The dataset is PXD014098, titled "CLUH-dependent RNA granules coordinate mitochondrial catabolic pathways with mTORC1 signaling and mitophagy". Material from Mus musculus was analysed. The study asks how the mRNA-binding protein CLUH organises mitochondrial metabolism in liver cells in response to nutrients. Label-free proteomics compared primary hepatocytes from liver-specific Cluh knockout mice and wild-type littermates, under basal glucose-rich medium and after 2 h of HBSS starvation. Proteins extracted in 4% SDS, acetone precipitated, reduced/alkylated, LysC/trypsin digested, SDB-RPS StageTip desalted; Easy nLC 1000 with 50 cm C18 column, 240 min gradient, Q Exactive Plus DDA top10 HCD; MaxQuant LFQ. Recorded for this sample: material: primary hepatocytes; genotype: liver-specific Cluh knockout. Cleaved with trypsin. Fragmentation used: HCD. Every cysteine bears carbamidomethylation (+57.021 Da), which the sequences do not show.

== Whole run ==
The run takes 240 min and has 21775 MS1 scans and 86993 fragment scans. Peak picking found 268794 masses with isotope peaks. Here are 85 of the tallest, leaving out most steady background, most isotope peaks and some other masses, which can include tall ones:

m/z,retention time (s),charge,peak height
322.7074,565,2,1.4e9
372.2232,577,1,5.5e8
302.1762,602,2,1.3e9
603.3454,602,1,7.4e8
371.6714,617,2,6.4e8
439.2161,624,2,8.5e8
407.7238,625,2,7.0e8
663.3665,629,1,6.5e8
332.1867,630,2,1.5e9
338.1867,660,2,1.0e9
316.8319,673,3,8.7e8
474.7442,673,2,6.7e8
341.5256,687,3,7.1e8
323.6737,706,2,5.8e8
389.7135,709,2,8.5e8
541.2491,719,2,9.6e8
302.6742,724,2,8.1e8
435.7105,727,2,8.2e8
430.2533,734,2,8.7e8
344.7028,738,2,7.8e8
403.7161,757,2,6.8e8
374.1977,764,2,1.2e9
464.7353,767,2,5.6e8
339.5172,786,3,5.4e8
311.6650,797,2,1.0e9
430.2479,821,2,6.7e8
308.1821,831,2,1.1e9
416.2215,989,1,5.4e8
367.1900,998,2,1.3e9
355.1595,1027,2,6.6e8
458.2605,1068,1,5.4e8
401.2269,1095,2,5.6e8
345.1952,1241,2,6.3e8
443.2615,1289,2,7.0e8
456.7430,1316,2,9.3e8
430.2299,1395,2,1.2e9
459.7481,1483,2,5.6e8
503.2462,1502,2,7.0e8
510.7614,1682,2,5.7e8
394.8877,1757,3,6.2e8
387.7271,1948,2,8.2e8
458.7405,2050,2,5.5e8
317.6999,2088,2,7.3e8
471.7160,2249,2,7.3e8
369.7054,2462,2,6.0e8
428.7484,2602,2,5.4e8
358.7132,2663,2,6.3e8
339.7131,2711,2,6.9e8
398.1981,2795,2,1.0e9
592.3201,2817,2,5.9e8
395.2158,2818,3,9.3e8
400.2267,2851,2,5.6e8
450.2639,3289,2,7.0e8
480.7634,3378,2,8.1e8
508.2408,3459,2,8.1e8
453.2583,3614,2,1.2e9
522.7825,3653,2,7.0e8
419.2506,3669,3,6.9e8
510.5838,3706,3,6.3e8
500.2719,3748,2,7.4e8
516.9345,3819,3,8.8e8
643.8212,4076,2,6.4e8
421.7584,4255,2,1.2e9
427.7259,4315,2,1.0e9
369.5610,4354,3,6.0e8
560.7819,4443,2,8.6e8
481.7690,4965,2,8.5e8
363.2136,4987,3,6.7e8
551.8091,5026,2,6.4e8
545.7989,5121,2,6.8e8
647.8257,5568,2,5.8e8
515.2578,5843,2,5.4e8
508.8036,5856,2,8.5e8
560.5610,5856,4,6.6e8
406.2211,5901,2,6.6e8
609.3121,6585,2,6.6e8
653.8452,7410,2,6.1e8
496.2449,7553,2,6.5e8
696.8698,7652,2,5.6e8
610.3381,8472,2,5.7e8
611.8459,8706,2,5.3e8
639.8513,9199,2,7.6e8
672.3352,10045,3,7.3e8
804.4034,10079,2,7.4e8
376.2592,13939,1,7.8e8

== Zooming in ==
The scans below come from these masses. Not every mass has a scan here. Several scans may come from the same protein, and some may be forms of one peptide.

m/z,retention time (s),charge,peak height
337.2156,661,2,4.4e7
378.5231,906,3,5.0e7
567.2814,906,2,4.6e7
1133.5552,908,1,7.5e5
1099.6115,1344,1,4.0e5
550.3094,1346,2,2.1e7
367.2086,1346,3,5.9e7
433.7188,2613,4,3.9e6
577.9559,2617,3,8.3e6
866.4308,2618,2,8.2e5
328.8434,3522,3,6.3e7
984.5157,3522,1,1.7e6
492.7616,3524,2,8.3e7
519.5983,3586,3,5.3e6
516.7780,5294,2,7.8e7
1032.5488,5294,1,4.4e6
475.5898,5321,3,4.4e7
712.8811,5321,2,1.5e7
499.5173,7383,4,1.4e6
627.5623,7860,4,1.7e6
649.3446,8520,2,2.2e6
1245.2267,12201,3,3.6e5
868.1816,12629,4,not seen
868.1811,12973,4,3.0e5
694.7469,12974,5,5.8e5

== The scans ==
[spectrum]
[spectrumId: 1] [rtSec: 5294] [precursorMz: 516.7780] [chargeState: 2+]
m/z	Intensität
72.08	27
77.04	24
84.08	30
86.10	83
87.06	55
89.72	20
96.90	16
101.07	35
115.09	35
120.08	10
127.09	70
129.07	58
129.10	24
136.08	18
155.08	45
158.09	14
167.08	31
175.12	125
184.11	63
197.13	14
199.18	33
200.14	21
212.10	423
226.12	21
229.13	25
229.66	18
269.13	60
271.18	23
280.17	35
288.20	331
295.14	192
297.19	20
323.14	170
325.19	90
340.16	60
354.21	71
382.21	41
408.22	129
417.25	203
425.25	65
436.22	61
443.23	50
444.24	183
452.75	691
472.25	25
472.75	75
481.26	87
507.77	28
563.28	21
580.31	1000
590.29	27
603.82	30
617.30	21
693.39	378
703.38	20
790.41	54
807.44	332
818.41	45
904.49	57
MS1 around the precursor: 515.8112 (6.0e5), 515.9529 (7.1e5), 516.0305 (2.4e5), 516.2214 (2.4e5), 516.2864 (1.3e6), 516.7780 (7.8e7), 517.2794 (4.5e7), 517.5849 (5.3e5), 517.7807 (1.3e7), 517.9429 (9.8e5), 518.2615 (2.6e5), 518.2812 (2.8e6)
Proposed peptide: AGPNIYELR (confidence 0.99)
What each peak is:
86.10,immonium L/I
87.06,immonium N
101.07,a2
127.09,int(GP-CO)
129.07,b2
136.08,immonium Y
155.08,int(GP)
158.09,y1-NH3
175.12,y1
184.11,int(PN-CO)
212.10,int(PN)
226.12,b3
269.13,int(GPN)
271.18,y2-NH3
288.20,y2
323.14,b4-NH3
325.19,int(PNI)
340.16,b4
382.21,int(GPNI)
417.25,y3
436.22,b5-NH3
444.24,y7-NH3++
452.75,y7++
472.25,y8-H2O++
472.75,y8-NH3++
481.26,y8++
507.77,p-H2O++
563.28,y4-NH3
580.31,y4
617.30,int(PNIYE)
693.39,y5
790.41,y6-NH3
807.44,y6
904.49,y7

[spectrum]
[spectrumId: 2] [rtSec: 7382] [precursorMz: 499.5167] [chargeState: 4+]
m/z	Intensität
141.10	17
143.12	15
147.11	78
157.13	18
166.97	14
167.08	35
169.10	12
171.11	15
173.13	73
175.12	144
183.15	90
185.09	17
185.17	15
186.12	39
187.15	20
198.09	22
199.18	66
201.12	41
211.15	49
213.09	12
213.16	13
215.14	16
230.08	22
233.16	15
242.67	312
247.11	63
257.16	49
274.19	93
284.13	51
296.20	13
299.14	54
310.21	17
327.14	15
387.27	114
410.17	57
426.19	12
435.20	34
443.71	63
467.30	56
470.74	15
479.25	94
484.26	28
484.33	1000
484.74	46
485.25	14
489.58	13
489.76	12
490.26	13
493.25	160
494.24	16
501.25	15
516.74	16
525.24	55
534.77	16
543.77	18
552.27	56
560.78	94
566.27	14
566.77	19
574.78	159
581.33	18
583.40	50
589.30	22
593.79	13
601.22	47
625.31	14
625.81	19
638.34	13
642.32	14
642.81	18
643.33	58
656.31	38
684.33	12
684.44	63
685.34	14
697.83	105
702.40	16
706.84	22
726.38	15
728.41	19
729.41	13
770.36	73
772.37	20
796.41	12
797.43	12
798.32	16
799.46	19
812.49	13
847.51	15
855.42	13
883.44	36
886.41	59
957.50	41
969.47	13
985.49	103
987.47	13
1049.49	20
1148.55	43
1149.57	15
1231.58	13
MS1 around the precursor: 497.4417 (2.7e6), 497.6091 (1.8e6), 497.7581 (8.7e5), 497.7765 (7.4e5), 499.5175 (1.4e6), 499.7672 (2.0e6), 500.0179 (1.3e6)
Proposed peptide: KRGWDENVYYTVPLVR (confidence 0.99)
What each peak is:
173.13,int(TV-CO)
175.12,y1
183.15,int(PL-CO)
185.17,int(LV-CO)
201.12,int(TV)
211.15,int(PL)
213.16,int(LV)
242.67,y4++
257.16,y2-NH3
274.19,y2
299.14,int(YY-CO)
310.21,int(VPL)
327.14,int(YY)
387.27,y3
435.20,b7-NH3++
443.71,b7++
467.30,y4-NH3
484.33,y4
484.74,b8-NH3++
493.25,b8++
566.27,b9-NH3++
574.78,b9++
583.40,y5
643.33,b5
656.31,b10++
684.44,y6
697.83,b11-H2O++
706.84,b11++
772.37,b6
847.51,y7
886.41,b7
957.50,a8
985.49,b8
1148.55,b9

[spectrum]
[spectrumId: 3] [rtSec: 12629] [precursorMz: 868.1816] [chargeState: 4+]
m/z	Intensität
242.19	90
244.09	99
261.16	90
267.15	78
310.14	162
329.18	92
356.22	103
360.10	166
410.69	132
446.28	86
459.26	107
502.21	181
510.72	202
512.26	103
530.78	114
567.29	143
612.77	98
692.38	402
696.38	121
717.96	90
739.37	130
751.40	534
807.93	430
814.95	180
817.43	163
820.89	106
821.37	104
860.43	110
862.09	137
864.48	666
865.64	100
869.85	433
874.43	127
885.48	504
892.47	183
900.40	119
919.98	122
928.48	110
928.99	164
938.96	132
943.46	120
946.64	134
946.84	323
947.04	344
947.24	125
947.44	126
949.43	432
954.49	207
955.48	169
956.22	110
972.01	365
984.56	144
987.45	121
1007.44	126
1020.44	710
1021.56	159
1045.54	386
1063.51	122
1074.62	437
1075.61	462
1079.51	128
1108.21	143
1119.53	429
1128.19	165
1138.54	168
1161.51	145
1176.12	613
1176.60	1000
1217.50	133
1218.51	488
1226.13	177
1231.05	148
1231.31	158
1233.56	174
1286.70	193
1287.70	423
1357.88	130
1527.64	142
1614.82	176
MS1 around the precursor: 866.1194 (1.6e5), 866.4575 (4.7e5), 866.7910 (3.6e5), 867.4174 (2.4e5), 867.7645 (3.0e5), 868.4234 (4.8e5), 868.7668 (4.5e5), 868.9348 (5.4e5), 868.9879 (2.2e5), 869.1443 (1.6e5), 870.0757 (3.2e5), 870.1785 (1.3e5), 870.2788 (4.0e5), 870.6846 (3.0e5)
Proposed peptide: YRQ[+0.9840]ENQEAVGGFFSQIGELYVVHHLWAYK (confidence 0.35); alternatively YRQENQ[+0.9840]EAVGGFFSQIGELYVVHHLWAYK (confidence 0.25); alternatively YRQEN[+0.9840]QEAVGGFFSQIGELYVVHHLWAYK (confidence 0.25)
What each peak is (first sequence):
329.18,int(SQI)
410.69,b6++
502.21,b8-NH3++
510.72,b8++
567.29,y4
807.93,y13++
817.43,y6
864.48,y14++
919.98,y15-NH3++
928.48,y15++
928.99,y15++ isotope
954.49,y7
972.01,y16++
1020.44,b8
1045.54,y17++
1119.53,b9
1176.12,y20++
1233.56,b11
1614.82,y13

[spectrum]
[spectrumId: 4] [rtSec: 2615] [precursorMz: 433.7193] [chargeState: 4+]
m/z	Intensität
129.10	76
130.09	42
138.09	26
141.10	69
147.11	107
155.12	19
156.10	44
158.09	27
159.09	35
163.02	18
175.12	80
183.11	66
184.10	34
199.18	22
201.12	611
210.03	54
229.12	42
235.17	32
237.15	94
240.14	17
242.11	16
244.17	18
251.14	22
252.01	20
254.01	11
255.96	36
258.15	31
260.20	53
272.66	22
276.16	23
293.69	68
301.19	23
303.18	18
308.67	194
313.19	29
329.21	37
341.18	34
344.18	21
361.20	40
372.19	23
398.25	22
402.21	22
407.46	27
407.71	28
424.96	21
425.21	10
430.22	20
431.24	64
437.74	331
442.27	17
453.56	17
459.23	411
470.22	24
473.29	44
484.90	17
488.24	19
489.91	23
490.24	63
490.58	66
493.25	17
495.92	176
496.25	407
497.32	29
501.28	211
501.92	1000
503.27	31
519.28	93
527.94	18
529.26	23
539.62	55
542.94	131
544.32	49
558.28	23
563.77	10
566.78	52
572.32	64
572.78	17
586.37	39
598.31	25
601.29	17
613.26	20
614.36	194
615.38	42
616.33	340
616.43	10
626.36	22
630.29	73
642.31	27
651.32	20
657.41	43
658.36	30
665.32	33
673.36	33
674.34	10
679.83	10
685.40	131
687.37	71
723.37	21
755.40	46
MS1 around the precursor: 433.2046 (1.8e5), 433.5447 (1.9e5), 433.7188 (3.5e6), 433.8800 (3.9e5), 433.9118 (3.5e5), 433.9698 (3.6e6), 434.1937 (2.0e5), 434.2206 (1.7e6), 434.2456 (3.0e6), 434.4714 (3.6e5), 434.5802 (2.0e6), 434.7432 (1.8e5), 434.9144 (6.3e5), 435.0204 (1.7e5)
Proposed peptide: DLQSREETRNAAWR (confidence 0.99)
What each peak is:
158.09,y1-NH3
159.09,immonium W
175.12,y1
201.12,a2
229.12,b2
361.20,y2
430.22,y10+++
437.74,y7++
459.23,y11+++
493.25,y8-H2O++
501.92,y12+++
503.27,y4
539.62,y13+++
558.28,b9++
566.78,y9++
679.83,y11-NH3++

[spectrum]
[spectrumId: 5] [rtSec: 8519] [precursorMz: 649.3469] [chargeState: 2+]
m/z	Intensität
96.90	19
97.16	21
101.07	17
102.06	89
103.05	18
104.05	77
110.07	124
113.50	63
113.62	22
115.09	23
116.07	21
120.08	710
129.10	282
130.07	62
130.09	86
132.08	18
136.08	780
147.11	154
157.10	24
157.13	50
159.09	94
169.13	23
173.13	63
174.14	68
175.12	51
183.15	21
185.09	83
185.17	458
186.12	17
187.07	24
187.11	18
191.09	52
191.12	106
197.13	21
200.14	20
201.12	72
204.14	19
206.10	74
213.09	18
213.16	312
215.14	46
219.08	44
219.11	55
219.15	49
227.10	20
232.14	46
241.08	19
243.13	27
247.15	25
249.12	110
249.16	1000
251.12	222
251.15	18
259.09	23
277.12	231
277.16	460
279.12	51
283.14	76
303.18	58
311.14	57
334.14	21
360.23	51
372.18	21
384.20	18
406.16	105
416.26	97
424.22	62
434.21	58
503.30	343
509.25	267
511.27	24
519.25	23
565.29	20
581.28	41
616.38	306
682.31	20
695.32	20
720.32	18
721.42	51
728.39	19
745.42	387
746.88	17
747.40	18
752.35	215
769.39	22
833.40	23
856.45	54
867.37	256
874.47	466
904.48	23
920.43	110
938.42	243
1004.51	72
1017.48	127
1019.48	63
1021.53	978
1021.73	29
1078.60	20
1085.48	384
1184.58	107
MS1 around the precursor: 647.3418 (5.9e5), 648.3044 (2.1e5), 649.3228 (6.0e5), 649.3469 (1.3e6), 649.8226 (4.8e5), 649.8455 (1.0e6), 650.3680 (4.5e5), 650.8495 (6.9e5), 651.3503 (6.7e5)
Proposed peptide: unknown

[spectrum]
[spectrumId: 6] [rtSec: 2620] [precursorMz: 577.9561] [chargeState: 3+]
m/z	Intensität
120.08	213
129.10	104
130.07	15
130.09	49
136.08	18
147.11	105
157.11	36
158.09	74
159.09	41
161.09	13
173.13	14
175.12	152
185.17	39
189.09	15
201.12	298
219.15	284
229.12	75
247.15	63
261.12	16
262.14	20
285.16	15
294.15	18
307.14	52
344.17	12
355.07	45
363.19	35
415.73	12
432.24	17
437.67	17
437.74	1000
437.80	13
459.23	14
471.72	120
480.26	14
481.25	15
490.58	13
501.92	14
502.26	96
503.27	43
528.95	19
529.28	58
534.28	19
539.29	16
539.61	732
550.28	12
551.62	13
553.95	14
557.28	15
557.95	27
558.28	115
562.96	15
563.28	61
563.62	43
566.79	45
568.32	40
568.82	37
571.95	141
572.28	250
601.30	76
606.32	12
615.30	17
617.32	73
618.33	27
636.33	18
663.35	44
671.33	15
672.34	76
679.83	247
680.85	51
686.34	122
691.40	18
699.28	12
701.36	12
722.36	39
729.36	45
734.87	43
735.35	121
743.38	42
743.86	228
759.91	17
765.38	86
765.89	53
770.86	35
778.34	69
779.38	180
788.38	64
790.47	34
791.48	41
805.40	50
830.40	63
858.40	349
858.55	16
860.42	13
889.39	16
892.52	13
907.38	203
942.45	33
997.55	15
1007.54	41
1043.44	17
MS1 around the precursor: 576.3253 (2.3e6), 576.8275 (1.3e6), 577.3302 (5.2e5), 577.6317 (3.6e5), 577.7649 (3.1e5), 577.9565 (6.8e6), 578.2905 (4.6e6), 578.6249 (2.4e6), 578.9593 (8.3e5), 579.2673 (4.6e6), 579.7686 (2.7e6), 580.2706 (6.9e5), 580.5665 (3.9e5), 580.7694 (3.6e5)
The same neutral mass as scan 4, at another charge and at about the same time. Shared peaks include scan 4's b2, b9++, y1, y4, y7++, y11+++, y12+++ and y13+++.
Proposed peptide: DLQSREETRNAAWR (confidence 0.99)
What each peak is:
157.11,y1-H2O
158.09,y1-NH3
159.09,immonium W
175.12,y1
201.12,a2
229.12,b2
344.17,y2-NH3
432.24,y3
437.74,y7++
459.23,y11+++
501.92,y12+++
502.26,y8++
503.27,y4
539.61,y13+++
558.28,b9++
571.95,p-H2O+++
572.28,p-NH3+++
615.30,b10++
617.32,y5
679.83,y11-NH3++
686.34,b12++
701.36,a6
729.36,b6
743.38,y12-H2O++
743.86,y12-NH3++
770.86,b13-NH3++
779.38,b13++
830.40,a7
858.40,b7

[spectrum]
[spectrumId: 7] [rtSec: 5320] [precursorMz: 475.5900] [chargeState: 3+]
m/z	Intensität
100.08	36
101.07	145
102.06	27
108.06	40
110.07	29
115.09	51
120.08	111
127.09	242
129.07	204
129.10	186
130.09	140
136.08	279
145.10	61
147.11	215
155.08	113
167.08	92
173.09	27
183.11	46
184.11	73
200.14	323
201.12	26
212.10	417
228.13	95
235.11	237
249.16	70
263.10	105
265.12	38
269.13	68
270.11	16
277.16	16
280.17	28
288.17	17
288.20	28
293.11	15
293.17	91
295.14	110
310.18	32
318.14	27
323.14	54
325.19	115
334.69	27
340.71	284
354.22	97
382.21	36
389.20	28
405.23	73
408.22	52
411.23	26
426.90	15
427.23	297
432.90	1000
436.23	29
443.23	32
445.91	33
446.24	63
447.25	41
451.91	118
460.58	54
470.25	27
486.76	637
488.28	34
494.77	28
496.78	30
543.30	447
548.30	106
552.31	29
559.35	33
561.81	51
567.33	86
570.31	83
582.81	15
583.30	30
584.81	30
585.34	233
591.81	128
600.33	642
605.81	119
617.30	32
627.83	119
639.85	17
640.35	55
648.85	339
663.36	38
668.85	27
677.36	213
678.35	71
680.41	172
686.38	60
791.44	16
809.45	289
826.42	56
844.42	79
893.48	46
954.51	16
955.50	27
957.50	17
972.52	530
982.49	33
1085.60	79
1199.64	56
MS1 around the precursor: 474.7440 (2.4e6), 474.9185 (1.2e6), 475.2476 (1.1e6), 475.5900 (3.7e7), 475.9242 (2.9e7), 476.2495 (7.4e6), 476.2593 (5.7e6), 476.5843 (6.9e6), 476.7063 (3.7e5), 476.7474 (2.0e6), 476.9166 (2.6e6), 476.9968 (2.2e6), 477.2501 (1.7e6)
Against scan 1, this peptide measures about 392.21 Da heavier. Shared peaks include that scan's b2. Shifted by that mass: that scan's y1 to 567.33 (y4 here), y2 to 680.41 (y5 here), y3 to 809.45 (y6 here), y4 to 972.52 (y7 here), y5 to 1085.60 (y8 here).
Proposed peptide: AGPNIYELRTYK (confidence 0.99)
What each peak is:
101.07,a2
102.06,immonium E
127.09,int(GP-CO)
129.07,b2
129.10,y1-H2O
130.09,y1-NH3
136.08,immonium Y
147.11,y1
155.08,int(GP)
184.11,int(PN-CO)
200.14,int(NI-CO)
212.10,int(PN)
228.13,int(NI)
249.16,int(IY-CO)
265.12,int(TY)
269.13,int(GPN)
277.16,int(IY)
293.11,int(YE)
310.18,y2
323.14,b4-NH3
325.19,int(PNI)
340.71,y5++
382.21,int(GPNI)
405.23,y6++
411.23,y3
432.90,y10+++
451.91,y11+++
486.76,y7++
543.30,y8++
567.33,y4
591.81,y9-NH3++
600.33,y9++
639.85,y10-H2O++
640.35,y10-NH3++
648.85,y10++
668.85,y11-NH3++
677.36,y11++
680.41,y5
791.44,y6-H2O
809.45,y6
954.51,y7-H2O
955.50,y7-NH3
972.52,y7
1085.60,y8
1199.64,y9

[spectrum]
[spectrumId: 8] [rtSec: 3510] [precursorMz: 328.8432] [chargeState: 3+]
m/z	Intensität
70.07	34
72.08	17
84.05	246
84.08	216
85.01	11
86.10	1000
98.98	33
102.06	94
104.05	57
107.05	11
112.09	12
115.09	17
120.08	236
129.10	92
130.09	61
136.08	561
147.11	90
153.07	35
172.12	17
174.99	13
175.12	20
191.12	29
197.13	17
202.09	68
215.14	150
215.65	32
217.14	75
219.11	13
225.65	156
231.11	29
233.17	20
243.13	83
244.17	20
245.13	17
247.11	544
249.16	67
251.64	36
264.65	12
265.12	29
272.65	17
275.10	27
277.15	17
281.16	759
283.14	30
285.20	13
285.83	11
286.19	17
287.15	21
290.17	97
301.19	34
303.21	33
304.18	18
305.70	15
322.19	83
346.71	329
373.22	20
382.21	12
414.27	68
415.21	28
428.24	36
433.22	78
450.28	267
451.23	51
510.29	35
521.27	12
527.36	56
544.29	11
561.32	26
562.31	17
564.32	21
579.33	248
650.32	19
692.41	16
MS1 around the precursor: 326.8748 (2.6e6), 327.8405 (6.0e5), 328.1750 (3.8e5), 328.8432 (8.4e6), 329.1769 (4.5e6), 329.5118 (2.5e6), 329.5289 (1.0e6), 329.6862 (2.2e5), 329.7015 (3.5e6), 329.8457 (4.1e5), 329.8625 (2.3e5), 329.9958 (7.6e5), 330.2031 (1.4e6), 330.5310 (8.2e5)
Proposed peptide: EYLEFRK (confidence 0.99)
What each peak is:
84.05,immonium E-H2O
84.08,immonium K-NH3
86.10,immonium L/I
102.06,a1
112.09,immonium R-NH3
120.08,immonium F
129.10,y1-H2O
130.09,y1-NH3
136.08,immonium Y
147.11,y1
215.14,int(LE-CO)
225.65,y3++
243.13,int(LE)
249.16,int(YL-CO)
265.12,a2
275.10,b2-H2O
277.15,int(YL)
281.16,y4-H2O++
285.20,y2-H2O
285.83,y6+++
286.19,y2-NH3
290.17,y4++
303.21,y2
304.18,int(FR)
346.71,y5++
415.21,int(EFR-H2O)
428.24,y6++
433.22,int(EFR)
450.28,y3
561.32,y4-H2O
579.33,y4
692.41,y5

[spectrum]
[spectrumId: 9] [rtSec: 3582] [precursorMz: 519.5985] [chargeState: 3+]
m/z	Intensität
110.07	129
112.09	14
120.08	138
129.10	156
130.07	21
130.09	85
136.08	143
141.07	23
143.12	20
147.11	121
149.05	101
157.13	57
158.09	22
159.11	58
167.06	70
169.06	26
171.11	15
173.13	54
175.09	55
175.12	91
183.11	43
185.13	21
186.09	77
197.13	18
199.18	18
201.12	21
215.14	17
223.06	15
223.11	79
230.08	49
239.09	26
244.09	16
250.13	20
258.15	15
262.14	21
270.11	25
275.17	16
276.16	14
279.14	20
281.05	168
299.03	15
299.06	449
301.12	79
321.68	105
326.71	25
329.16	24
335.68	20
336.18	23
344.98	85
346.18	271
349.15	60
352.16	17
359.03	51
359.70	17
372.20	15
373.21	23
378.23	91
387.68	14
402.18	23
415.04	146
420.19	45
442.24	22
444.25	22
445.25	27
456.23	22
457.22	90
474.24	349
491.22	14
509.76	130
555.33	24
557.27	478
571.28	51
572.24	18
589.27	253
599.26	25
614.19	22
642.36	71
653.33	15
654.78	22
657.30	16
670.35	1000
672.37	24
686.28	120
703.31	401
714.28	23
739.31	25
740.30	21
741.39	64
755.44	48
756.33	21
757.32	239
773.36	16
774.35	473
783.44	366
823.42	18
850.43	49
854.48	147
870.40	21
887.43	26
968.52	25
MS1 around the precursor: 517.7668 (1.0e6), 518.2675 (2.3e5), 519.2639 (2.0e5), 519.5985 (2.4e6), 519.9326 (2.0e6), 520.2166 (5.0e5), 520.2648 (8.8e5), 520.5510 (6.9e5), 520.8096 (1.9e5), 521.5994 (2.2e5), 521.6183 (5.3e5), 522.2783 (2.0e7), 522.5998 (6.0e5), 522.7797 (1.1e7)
Proposed peptide: QM[+15.9949]VEAQLATFM[+15.9949]KK (confidence 0.80)
What each peak is:
120.08,immonium F
129.10,y1-H2O
130.09,y1-NH3
147.11,y1
335.68,y5++
653.33,y5-NH3
670.35,y5
686.28,b6-NH3
703.31,b6
741.39,y6
854.48,y7
870.40,b8-NH3
887.43,b8

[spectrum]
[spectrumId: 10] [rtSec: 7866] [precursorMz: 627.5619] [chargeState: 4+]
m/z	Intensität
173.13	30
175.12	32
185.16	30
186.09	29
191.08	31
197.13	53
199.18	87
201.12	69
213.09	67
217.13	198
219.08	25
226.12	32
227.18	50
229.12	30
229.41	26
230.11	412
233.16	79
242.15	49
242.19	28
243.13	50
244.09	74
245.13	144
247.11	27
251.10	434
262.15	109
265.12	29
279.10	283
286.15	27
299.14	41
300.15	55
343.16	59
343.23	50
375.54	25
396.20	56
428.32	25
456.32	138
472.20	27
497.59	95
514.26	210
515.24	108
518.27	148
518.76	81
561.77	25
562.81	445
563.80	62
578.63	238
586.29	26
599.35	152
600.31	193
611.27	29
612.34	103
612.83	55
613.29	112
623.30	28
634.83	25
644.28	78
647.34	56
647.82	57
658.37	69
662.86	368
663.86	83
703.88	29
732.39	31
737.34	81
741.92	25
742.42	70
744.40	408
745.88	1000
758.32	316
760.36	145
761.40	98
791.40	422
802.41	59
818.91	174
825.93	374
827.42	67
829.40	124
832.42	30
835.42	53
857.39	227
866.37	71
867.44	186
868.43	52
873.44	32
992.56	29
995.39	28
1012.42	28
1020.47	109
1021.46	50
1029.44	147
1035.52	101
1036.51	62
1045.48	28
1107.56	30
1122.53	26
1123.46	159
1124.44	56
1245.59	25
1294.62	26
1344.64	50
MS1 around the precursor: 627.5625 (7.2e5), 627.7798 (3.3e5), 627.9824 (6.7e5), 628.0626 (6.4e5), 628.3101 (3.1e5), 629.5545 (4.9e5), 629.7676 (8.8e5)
Proposed peptide: RGWDENVYYTVPLVRHMESR (confidence 0.99)
What each peak is:
175.12,y1
262.15,y2
343.16,int(ENV)
375.54,y9+++
515.24,b4
562.81,y9++
612.34,y10++
644.28,b5
662.86,y11++
744.40,y12++
758.32,b6
825.93,y13++
829.40,a7
857.39,b7

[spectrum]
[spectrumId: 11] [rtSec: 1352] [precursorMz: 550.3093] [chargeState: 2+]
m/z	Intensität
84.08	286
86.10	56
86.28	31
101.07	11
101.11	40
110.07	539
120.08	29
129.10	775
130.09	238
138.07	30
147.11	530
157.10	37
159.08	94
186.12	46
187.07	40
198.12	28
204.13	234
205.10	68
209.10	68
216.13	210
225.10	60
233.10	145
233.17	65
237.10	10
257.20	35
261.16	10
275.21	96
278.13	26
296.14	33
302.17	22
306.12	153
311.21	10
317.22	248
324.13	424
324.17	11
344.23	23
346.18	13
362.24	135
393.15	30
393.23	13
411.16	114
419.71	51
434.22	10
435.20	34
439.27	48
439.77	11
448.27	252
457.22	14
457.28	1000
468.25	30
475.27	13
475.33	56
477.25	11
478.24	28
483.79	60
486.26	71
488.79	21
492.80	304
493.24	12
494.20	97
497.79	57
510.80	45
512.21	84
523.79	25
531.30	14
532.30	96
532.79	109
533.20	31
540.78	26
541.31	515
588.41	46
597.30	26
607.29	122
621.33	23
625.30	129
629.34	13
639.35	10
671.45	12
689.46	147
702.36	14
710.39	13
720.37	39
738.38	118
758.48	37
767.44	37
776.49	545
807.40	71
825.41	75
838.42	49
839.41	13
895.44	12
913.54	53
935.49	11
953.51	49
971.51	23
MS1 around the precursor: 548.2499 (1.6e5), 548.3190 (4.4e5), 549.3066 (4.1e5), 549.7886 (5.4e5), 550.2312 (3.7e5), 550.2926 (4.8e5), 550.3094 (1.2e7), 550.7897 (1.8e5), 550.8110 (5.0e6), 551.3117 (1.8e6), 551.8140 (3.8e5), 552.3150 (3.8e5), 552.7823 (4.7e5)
Proposed peptide: DAHSTLLSKK (confidence 0.99)
What each peak is:
84.08,immonium K-NH3
86.10,immonium L/I
101.11,immonium K
110.07,immonium H
129.10,y1-H2O
130.09,y1-NH3
147.11,y1
159.08,a2
187.07,b2
198.12,int(SK-H2O)
209.10,int(AH)
216.13,int(SK)
225.10,int(HS)
257.20,y2-H2O
275.21,y2
296.14,a3
302.17,int(STL)
306.12,b3-H2O
324.13,b3
344.23,y3-H2O
362.24,y3
393.15,b4-H2O
411.16,b4
448.27,y8-H2O++
457.28,y8++
468.25,b9-H2O++
483.79,y9-H2O++
492.80,y9++
494.20,b5-H2O
512.21,b5
541.31,p-H2O++
588.41,y5
597.30,a6
607.29,b6-H2O
625.30,b6
671.45,y6-H2O
689.46,y6
710.39,a7
720.37,b7-H2O
738.38,b7
758.48,y7-H2O
776.49,y7
807.40,b8-H2O
825.41,b8
913.54,y8
935.49,b9-H2O
953.51,b9

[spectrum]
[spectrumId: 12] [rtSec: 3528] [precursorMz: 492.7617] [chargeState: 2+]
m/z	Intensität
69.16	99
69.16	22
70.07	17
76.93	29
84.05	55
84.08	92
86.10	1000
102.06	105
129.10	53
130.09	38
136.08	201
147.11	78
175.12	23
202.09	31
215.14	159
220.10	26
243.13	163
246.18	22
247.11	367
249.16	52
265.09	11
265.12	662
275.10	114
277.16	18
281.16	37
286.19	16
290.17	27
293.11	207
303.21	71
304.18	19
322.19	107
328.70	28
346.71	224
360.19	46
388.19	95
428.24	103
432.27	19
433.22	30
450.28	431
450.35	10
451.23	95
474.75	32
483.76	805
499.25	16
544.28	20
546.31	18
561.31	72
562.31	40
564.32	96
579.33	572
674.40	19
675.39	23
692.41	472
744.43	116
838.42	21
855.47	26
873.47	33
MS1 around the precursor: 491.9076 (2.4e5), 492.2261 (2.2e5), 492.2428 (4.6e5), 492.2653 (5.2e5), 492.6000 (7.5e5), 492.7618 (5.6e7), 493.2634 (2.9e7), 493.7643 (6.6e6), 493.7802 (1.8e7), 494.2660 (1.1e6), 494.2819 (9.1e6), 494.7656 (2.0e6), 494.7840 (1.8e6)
Same neutral mass as scan 8, in a different charge state and at about the same time. Shared peaks include that scan's y1, y2, y3, y4, y4++, y5, y5++ and y6++.
Proposed peptide: EYLEFRK (confidence 0.99)
What each peak is:
84.05,immonium E-H2O
84.08,immonium K-NH3
86.10,immonium L/I
102.06,a1
129.10,y1-H2O
130.09,y1-NH3
136.08,immonium Y
147.11,y1
215.14,int(LE-CO)
243.13,int(LE)
249.16,int(YL-CO)
265.12,a2
275.10,b2-H2O
277.16,int(YL)
281.16,y4-H2O++
286.19,y2-NH3
290.17,y4++
293.11,b2
303.21,y2
304.18,int(FR)
346.71,y5++
388.19,b3-H2O
428.24,y6++
432.27,y3-H2O
433.22,int(EFR)
450.28,y3
483.76,p-H2O++
546.31,int(LEFR)
561.31,y4-H2O
579.33,y4
674.40,y5-H2O
675.39,y5-NH3
692.41,y5
838.42,b6
855.47,y6

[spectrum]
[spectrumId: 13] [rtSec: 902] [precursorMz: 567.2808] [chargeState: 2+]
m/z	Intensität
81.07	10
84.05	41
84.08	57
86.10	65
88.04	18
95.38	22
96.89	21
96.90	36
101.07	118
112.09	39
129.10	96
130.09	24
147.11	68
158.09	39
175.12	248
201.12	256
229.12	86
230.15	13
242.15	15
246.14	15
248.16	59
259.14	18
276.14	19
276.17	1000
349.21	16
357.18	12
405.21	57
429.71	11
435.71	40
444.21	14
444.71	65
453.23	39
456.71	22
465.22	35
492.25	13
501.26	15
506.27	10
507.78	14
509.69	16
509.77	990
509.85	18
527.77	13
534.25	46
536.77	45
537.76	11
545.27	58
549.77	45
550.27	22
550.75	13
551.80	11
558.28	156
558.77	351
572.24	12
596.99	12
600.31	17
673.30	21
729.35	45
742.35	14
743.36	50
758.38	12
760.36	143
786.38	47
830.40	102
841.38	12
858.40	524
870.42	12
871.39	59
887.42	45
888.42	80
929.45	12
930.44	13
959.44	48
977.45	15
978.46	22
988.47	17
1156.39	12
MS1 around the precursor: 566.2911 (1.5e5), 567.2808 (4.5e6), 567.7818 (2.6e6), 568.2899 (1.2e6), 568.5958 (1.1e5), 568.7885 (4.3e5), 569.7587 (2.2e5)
Compared with scan 6, this peptide measures about 598.30 Da lighter. Shared peaks include that scan's b2, b6, b7 and y1.
Proposed peptide: DLQSREETR (confidence 0.99)
What each peak is:
84.05,immonium E-H2O
86.10,immonium L/I
88.04,a1
101.07,immonium Q
112.09,immonium R-NH3
158.09,y1-NH3
175.12,y1
201.12,a2
229.12,b2
242.15,int(LQ)
259.14,y2-NH3
276.17,y2
357.18,b3
405.21,y3
429.71,b7++
444.21,b4
444.71,y7-NH3++
453.23,y7++
501.26,y8-NH3++
509.77,y8++
534.25,y4
558.28,p-H2O++
558.77,p-NH3++
600.31,b5
729.35,b6
760.36,y6-NH3
830.40,a7
841.38,b7-NH3
858.40,b7
887.42,y7-H2O
888.42,y7-NH3
959.44,b8
Likely co-fragmented peptide: NRDGETLTTK [z=2] - y1 147.11, y2 248.16, y3 349.21, b5 572.24, b7 786.38, b9 988.47

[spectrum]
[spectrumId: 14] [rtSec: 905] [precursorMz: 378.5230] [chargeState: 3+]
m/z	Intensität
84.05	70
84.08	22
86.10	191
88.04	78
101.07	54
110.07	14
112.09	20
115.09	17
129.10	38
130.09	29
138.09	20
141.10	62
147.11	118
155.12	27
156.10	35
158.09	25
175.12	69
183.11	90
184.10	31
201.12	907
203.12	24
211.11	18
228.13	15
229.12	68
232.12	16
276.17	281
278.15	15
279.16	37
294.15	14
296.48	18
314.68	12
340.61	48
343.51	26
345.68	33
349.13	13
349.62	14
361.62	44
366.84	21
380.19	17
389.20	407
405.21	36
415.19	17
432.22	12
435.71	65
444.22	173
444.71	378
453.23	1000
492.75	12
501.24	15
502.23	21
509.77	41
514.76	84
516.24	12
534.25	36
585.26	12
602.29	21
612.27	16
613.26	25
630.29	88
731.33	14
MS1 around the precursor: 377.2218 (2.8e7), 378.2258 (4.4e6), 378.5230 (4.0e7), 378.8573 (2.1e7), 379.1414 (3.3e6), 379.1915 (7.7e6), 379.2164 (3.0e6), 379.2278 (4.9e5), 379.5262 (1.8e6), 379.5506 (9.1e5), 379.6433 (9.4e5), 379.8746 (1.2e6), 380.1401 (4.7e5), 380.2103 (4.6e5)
Same neutral mass as scan 13, at another charge and at about the same time. Shared peaks include scan 13's b2, y1, y2, y3, y4, y7++ and y8++.
Proposed peptide: DLQSREETR (confidence 0.99)
What each peak is:
84.05,immonium E-H2O
86.10,immonium L/I
88.04,a1
101.07,immonium Q
112.09,immonium R-NH3
158.09,y1-NH3
175.12,y1
201.12,a2
211.11,b2-H2O
229.12,b2
276.17,y2
345.68,y5++
380.19,y6-H2O++
389.20,y6++
405.21,y3
415.19,int(REE)
444.22,y7-H2O++
444.71,y7-NH3++
453.23,y7++
501.24,int(QSRE)
502.23,int(SREE)
509.77,y8++
516.24,y4-H2O
534.25,y4

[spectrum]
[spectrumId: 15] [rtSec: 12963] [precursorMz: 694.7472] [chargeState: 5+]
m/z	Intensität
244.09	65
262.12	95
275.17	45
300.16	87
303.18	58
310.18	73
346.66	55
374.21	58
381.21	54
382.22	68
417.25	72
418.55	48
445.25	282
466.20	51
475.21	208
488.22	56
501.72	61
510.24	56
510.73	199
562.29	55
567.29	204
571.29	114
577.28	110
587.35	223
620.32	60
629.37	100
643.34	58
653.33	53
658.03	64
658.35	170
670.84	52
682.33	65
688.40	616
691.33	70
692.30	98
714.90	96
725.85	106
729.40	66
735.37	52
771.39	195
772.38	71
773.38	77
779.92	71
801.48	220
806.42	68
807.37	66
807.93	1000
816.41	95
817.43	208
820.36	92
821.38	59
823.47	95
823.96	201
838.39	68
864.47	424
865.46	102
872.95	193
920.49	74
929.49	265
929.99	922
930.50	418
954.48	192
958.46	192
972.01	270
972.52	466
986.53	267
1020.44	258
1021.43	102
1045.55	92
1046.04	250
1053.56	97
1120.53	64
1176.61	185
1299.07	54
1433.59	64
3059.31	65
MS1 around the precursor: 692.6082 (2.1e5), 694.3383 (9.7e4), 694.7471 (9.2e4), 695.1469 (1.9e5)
Proposed peptide: YRQEN[+0.9840]QEAVGGFFSQIGELYVVHHLWAYK (confidence 0.85); alternatively YRQ[+0.9840]ENQEAVGGFFSQIGELYVVHHLWAYK (confidence 0.10)
What each peak is (first sequence):
262.12,int(GGF)
300.16,int(EAV)
310.18,y2
346.66,b5++
381.21,y3
466.20,b7-H2O++
475.21,b7++
501.72,b8-H2O++
510.73,b8++
567.29,y4
577.28,b4
658.35,y10++
691.33,p-NH3^5
692.30,b5
714.90,y11++
807.93,y13++
817.43,y6
820.36,b6
864.47,y14++
954.48,y7
972.01,y16++
972.52,y16++ isotope
1020.44,b8
1045.55,y17++
1053.56,y8

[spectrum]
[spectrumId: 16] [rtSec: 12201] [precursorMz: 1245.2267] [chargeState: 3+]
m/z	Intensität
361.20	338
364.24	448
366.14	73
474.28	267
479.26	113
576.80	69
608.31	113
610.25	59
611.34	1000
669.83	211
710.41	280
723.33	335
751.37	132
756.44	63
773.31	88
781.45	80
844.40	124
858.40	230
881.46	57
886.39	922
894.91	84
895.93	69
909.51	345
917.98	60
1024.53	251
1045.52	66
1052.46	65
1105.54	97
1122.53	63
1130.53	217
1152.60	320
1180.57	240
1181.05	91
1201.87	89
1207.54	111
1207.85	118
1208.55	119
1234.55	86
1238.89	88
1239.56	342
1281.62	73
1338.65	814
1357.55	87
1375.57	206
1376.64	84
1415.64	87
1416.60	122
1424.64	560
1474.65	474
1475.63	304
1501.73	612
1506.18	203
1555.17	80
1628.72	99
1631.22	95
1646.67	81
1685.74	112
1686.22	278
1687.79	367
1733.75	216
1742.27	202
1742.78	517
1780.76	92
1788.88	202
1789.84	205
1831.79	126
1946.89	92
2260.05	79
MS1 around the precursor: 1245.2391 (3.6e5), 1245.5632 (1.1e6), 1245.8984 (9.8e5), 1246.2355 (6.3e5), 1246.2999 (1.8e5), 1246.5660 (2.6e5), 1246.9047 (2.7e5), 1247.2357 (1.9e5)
Proposed peptide: none found

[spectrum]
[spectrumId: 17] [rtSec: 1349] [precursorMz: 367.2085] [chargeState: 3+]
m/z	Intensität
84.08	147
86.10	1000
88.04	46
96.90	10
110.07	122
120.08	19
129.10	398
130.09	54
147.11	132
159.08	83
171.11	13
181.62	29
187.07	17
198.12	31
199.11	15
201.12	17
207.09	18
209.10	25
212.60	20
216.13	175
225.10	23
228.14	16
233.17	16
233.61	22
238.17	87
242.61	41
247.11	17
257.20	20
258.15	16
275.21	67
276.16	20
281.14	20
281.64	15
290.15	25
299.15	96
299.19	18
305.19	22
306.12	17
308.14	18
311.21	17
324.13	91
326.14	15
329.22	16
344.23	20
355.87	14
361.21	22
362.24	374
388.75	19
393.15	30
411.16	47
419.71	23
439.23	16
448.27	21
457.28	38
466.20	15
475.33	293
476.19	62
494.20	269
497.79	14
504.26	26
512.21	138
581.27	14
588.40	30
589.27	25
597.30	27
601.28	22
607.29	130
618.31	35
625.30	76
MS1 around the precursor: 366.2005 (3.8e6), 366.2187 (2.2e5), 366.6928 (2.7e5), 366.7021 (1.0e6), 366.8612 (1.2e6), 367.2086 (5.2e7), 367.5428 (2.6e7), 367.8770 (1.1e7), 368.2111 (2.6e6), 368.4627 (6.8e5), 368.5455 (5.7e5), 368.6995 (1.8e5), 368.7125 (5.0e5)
The same neutral mass as scan 11, in a different charge state and at about the same time. The peaks in common include scan 11's b4, b5, b6, y1, y2, y3, y5 and y8++.
Proposed peptide: DAHSTLLSKK (confidence 0.99)
What each peak is:
84.08,immonium K-NH3
86.10,immonium L/I
88.04,a1
110.07,immonium H
129.10,y1-H2O
130.09,y1-NH3
147.11,y1
159.08,a2
181.62,y3++
187.07,b2
198.12,int(SK-H2O)
201.12,int(LS)
207.09,int(HS-H2O)
209.10,int(AH)
216.13,int(SK)
225.10,int(HS)
238.17,y4++
257.20,y2-H2O
275.21,y2
305.19,y8+++
306.12,b3-H2O
308.14,int(HST-H2O)
311.21,int(LSK-H2O)
324.13,b3
326.14,int(HST)
329.22,int(LSK)
344.23,y3-H2O
361.21,p-H2O+++
362.24,y3
388.75,y7++
393.15,b4-H2O
411.16,b4
439.23,int(HSTL)
448.27,y8-H2O++
457.28,y8++
475.33,y4
494.20,b5-H2O
512.21,b5
588.40,y5
597.30,a6
607.29,b6-H2O
625.30,b6

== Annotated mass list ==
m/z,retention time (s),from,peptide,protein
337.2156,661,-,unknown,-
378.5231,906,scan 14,DLQSREETR,Nipsnap1
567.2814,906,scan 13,DLQSREETR,Nipsnap1
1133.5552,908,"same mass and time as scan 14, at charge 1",DLQSREETR,Nipsnap1
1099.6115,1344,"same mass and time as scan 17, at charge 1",DAHSTLLSKK,Nipsnap1
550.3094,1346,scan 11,DAHSTLLSKK,Nipsnap1
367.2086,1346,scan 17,DAHSTLLSKK,Nipsnap1
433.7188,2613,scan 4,DLQSREETRNAAWR,Nipsnap1
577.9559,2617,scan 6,DLQSREETRNAAWR,Nipsnap1
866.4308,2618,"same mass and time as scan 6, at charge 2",DLQSREETRNAAWR,Nipsnap1
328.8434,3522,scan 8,EYLEFRK,Nipsnap1
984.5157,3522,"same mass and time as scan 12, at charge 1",EYLEFRK,Nipsnap1
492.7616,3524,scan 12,EYLEFRK,Nipsnap1
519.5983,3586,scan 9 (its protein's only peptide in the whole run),QM[+15.9949]VEAQLATFM[+15.9949]KK (uncertain),"S100a9, if the peptide is right (rests on one peptide)"
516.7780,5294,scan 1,AGPNIYELR,Nipsnap1
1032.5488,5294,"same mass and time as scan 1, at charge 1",AGPNIYELR,Nipsnap1
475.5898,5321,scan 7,AGPNIYELRTYK,Nipsnap1
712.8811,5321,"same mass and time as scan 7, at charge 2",AGPNIYELRTYK,Nipsnap1
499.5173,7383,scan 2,KRGWDENVYYTVPLVR,Nipsnap1
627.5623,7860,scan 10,RGWDENVYYTVPLVRHMESR,Nipsnap1
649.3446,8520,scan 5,unknown,-
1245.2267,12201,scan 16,unknown,-
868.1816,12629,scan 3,YRQ[+0.9840]ENQEAVGGFFSQIGELYVVHHLWAYK (site uncertain),Nipsnap1
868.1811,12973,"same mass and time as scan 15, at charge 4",YRQEN[+0.9840]QEAVGGFFSQIGELYVVHHLWAYK (site uncertain),Nipsnap1
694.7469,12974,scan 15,YRQEN[+0.9840]QEAVGGFFSQIGELYVVHHLWAYK (site uncertain),Nipsnap1

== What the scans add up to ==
- Scans 1, 2, 3, 4, 6, 7, 8, 10, 11, 12, 13, 14, 15 and 17: 9 peptides of Protein NipSnap homolog 1 (Nipsnap1, O55125). These scans cover residues 57-66, 147-153, 180-191 and 210-273 of its 284 residues.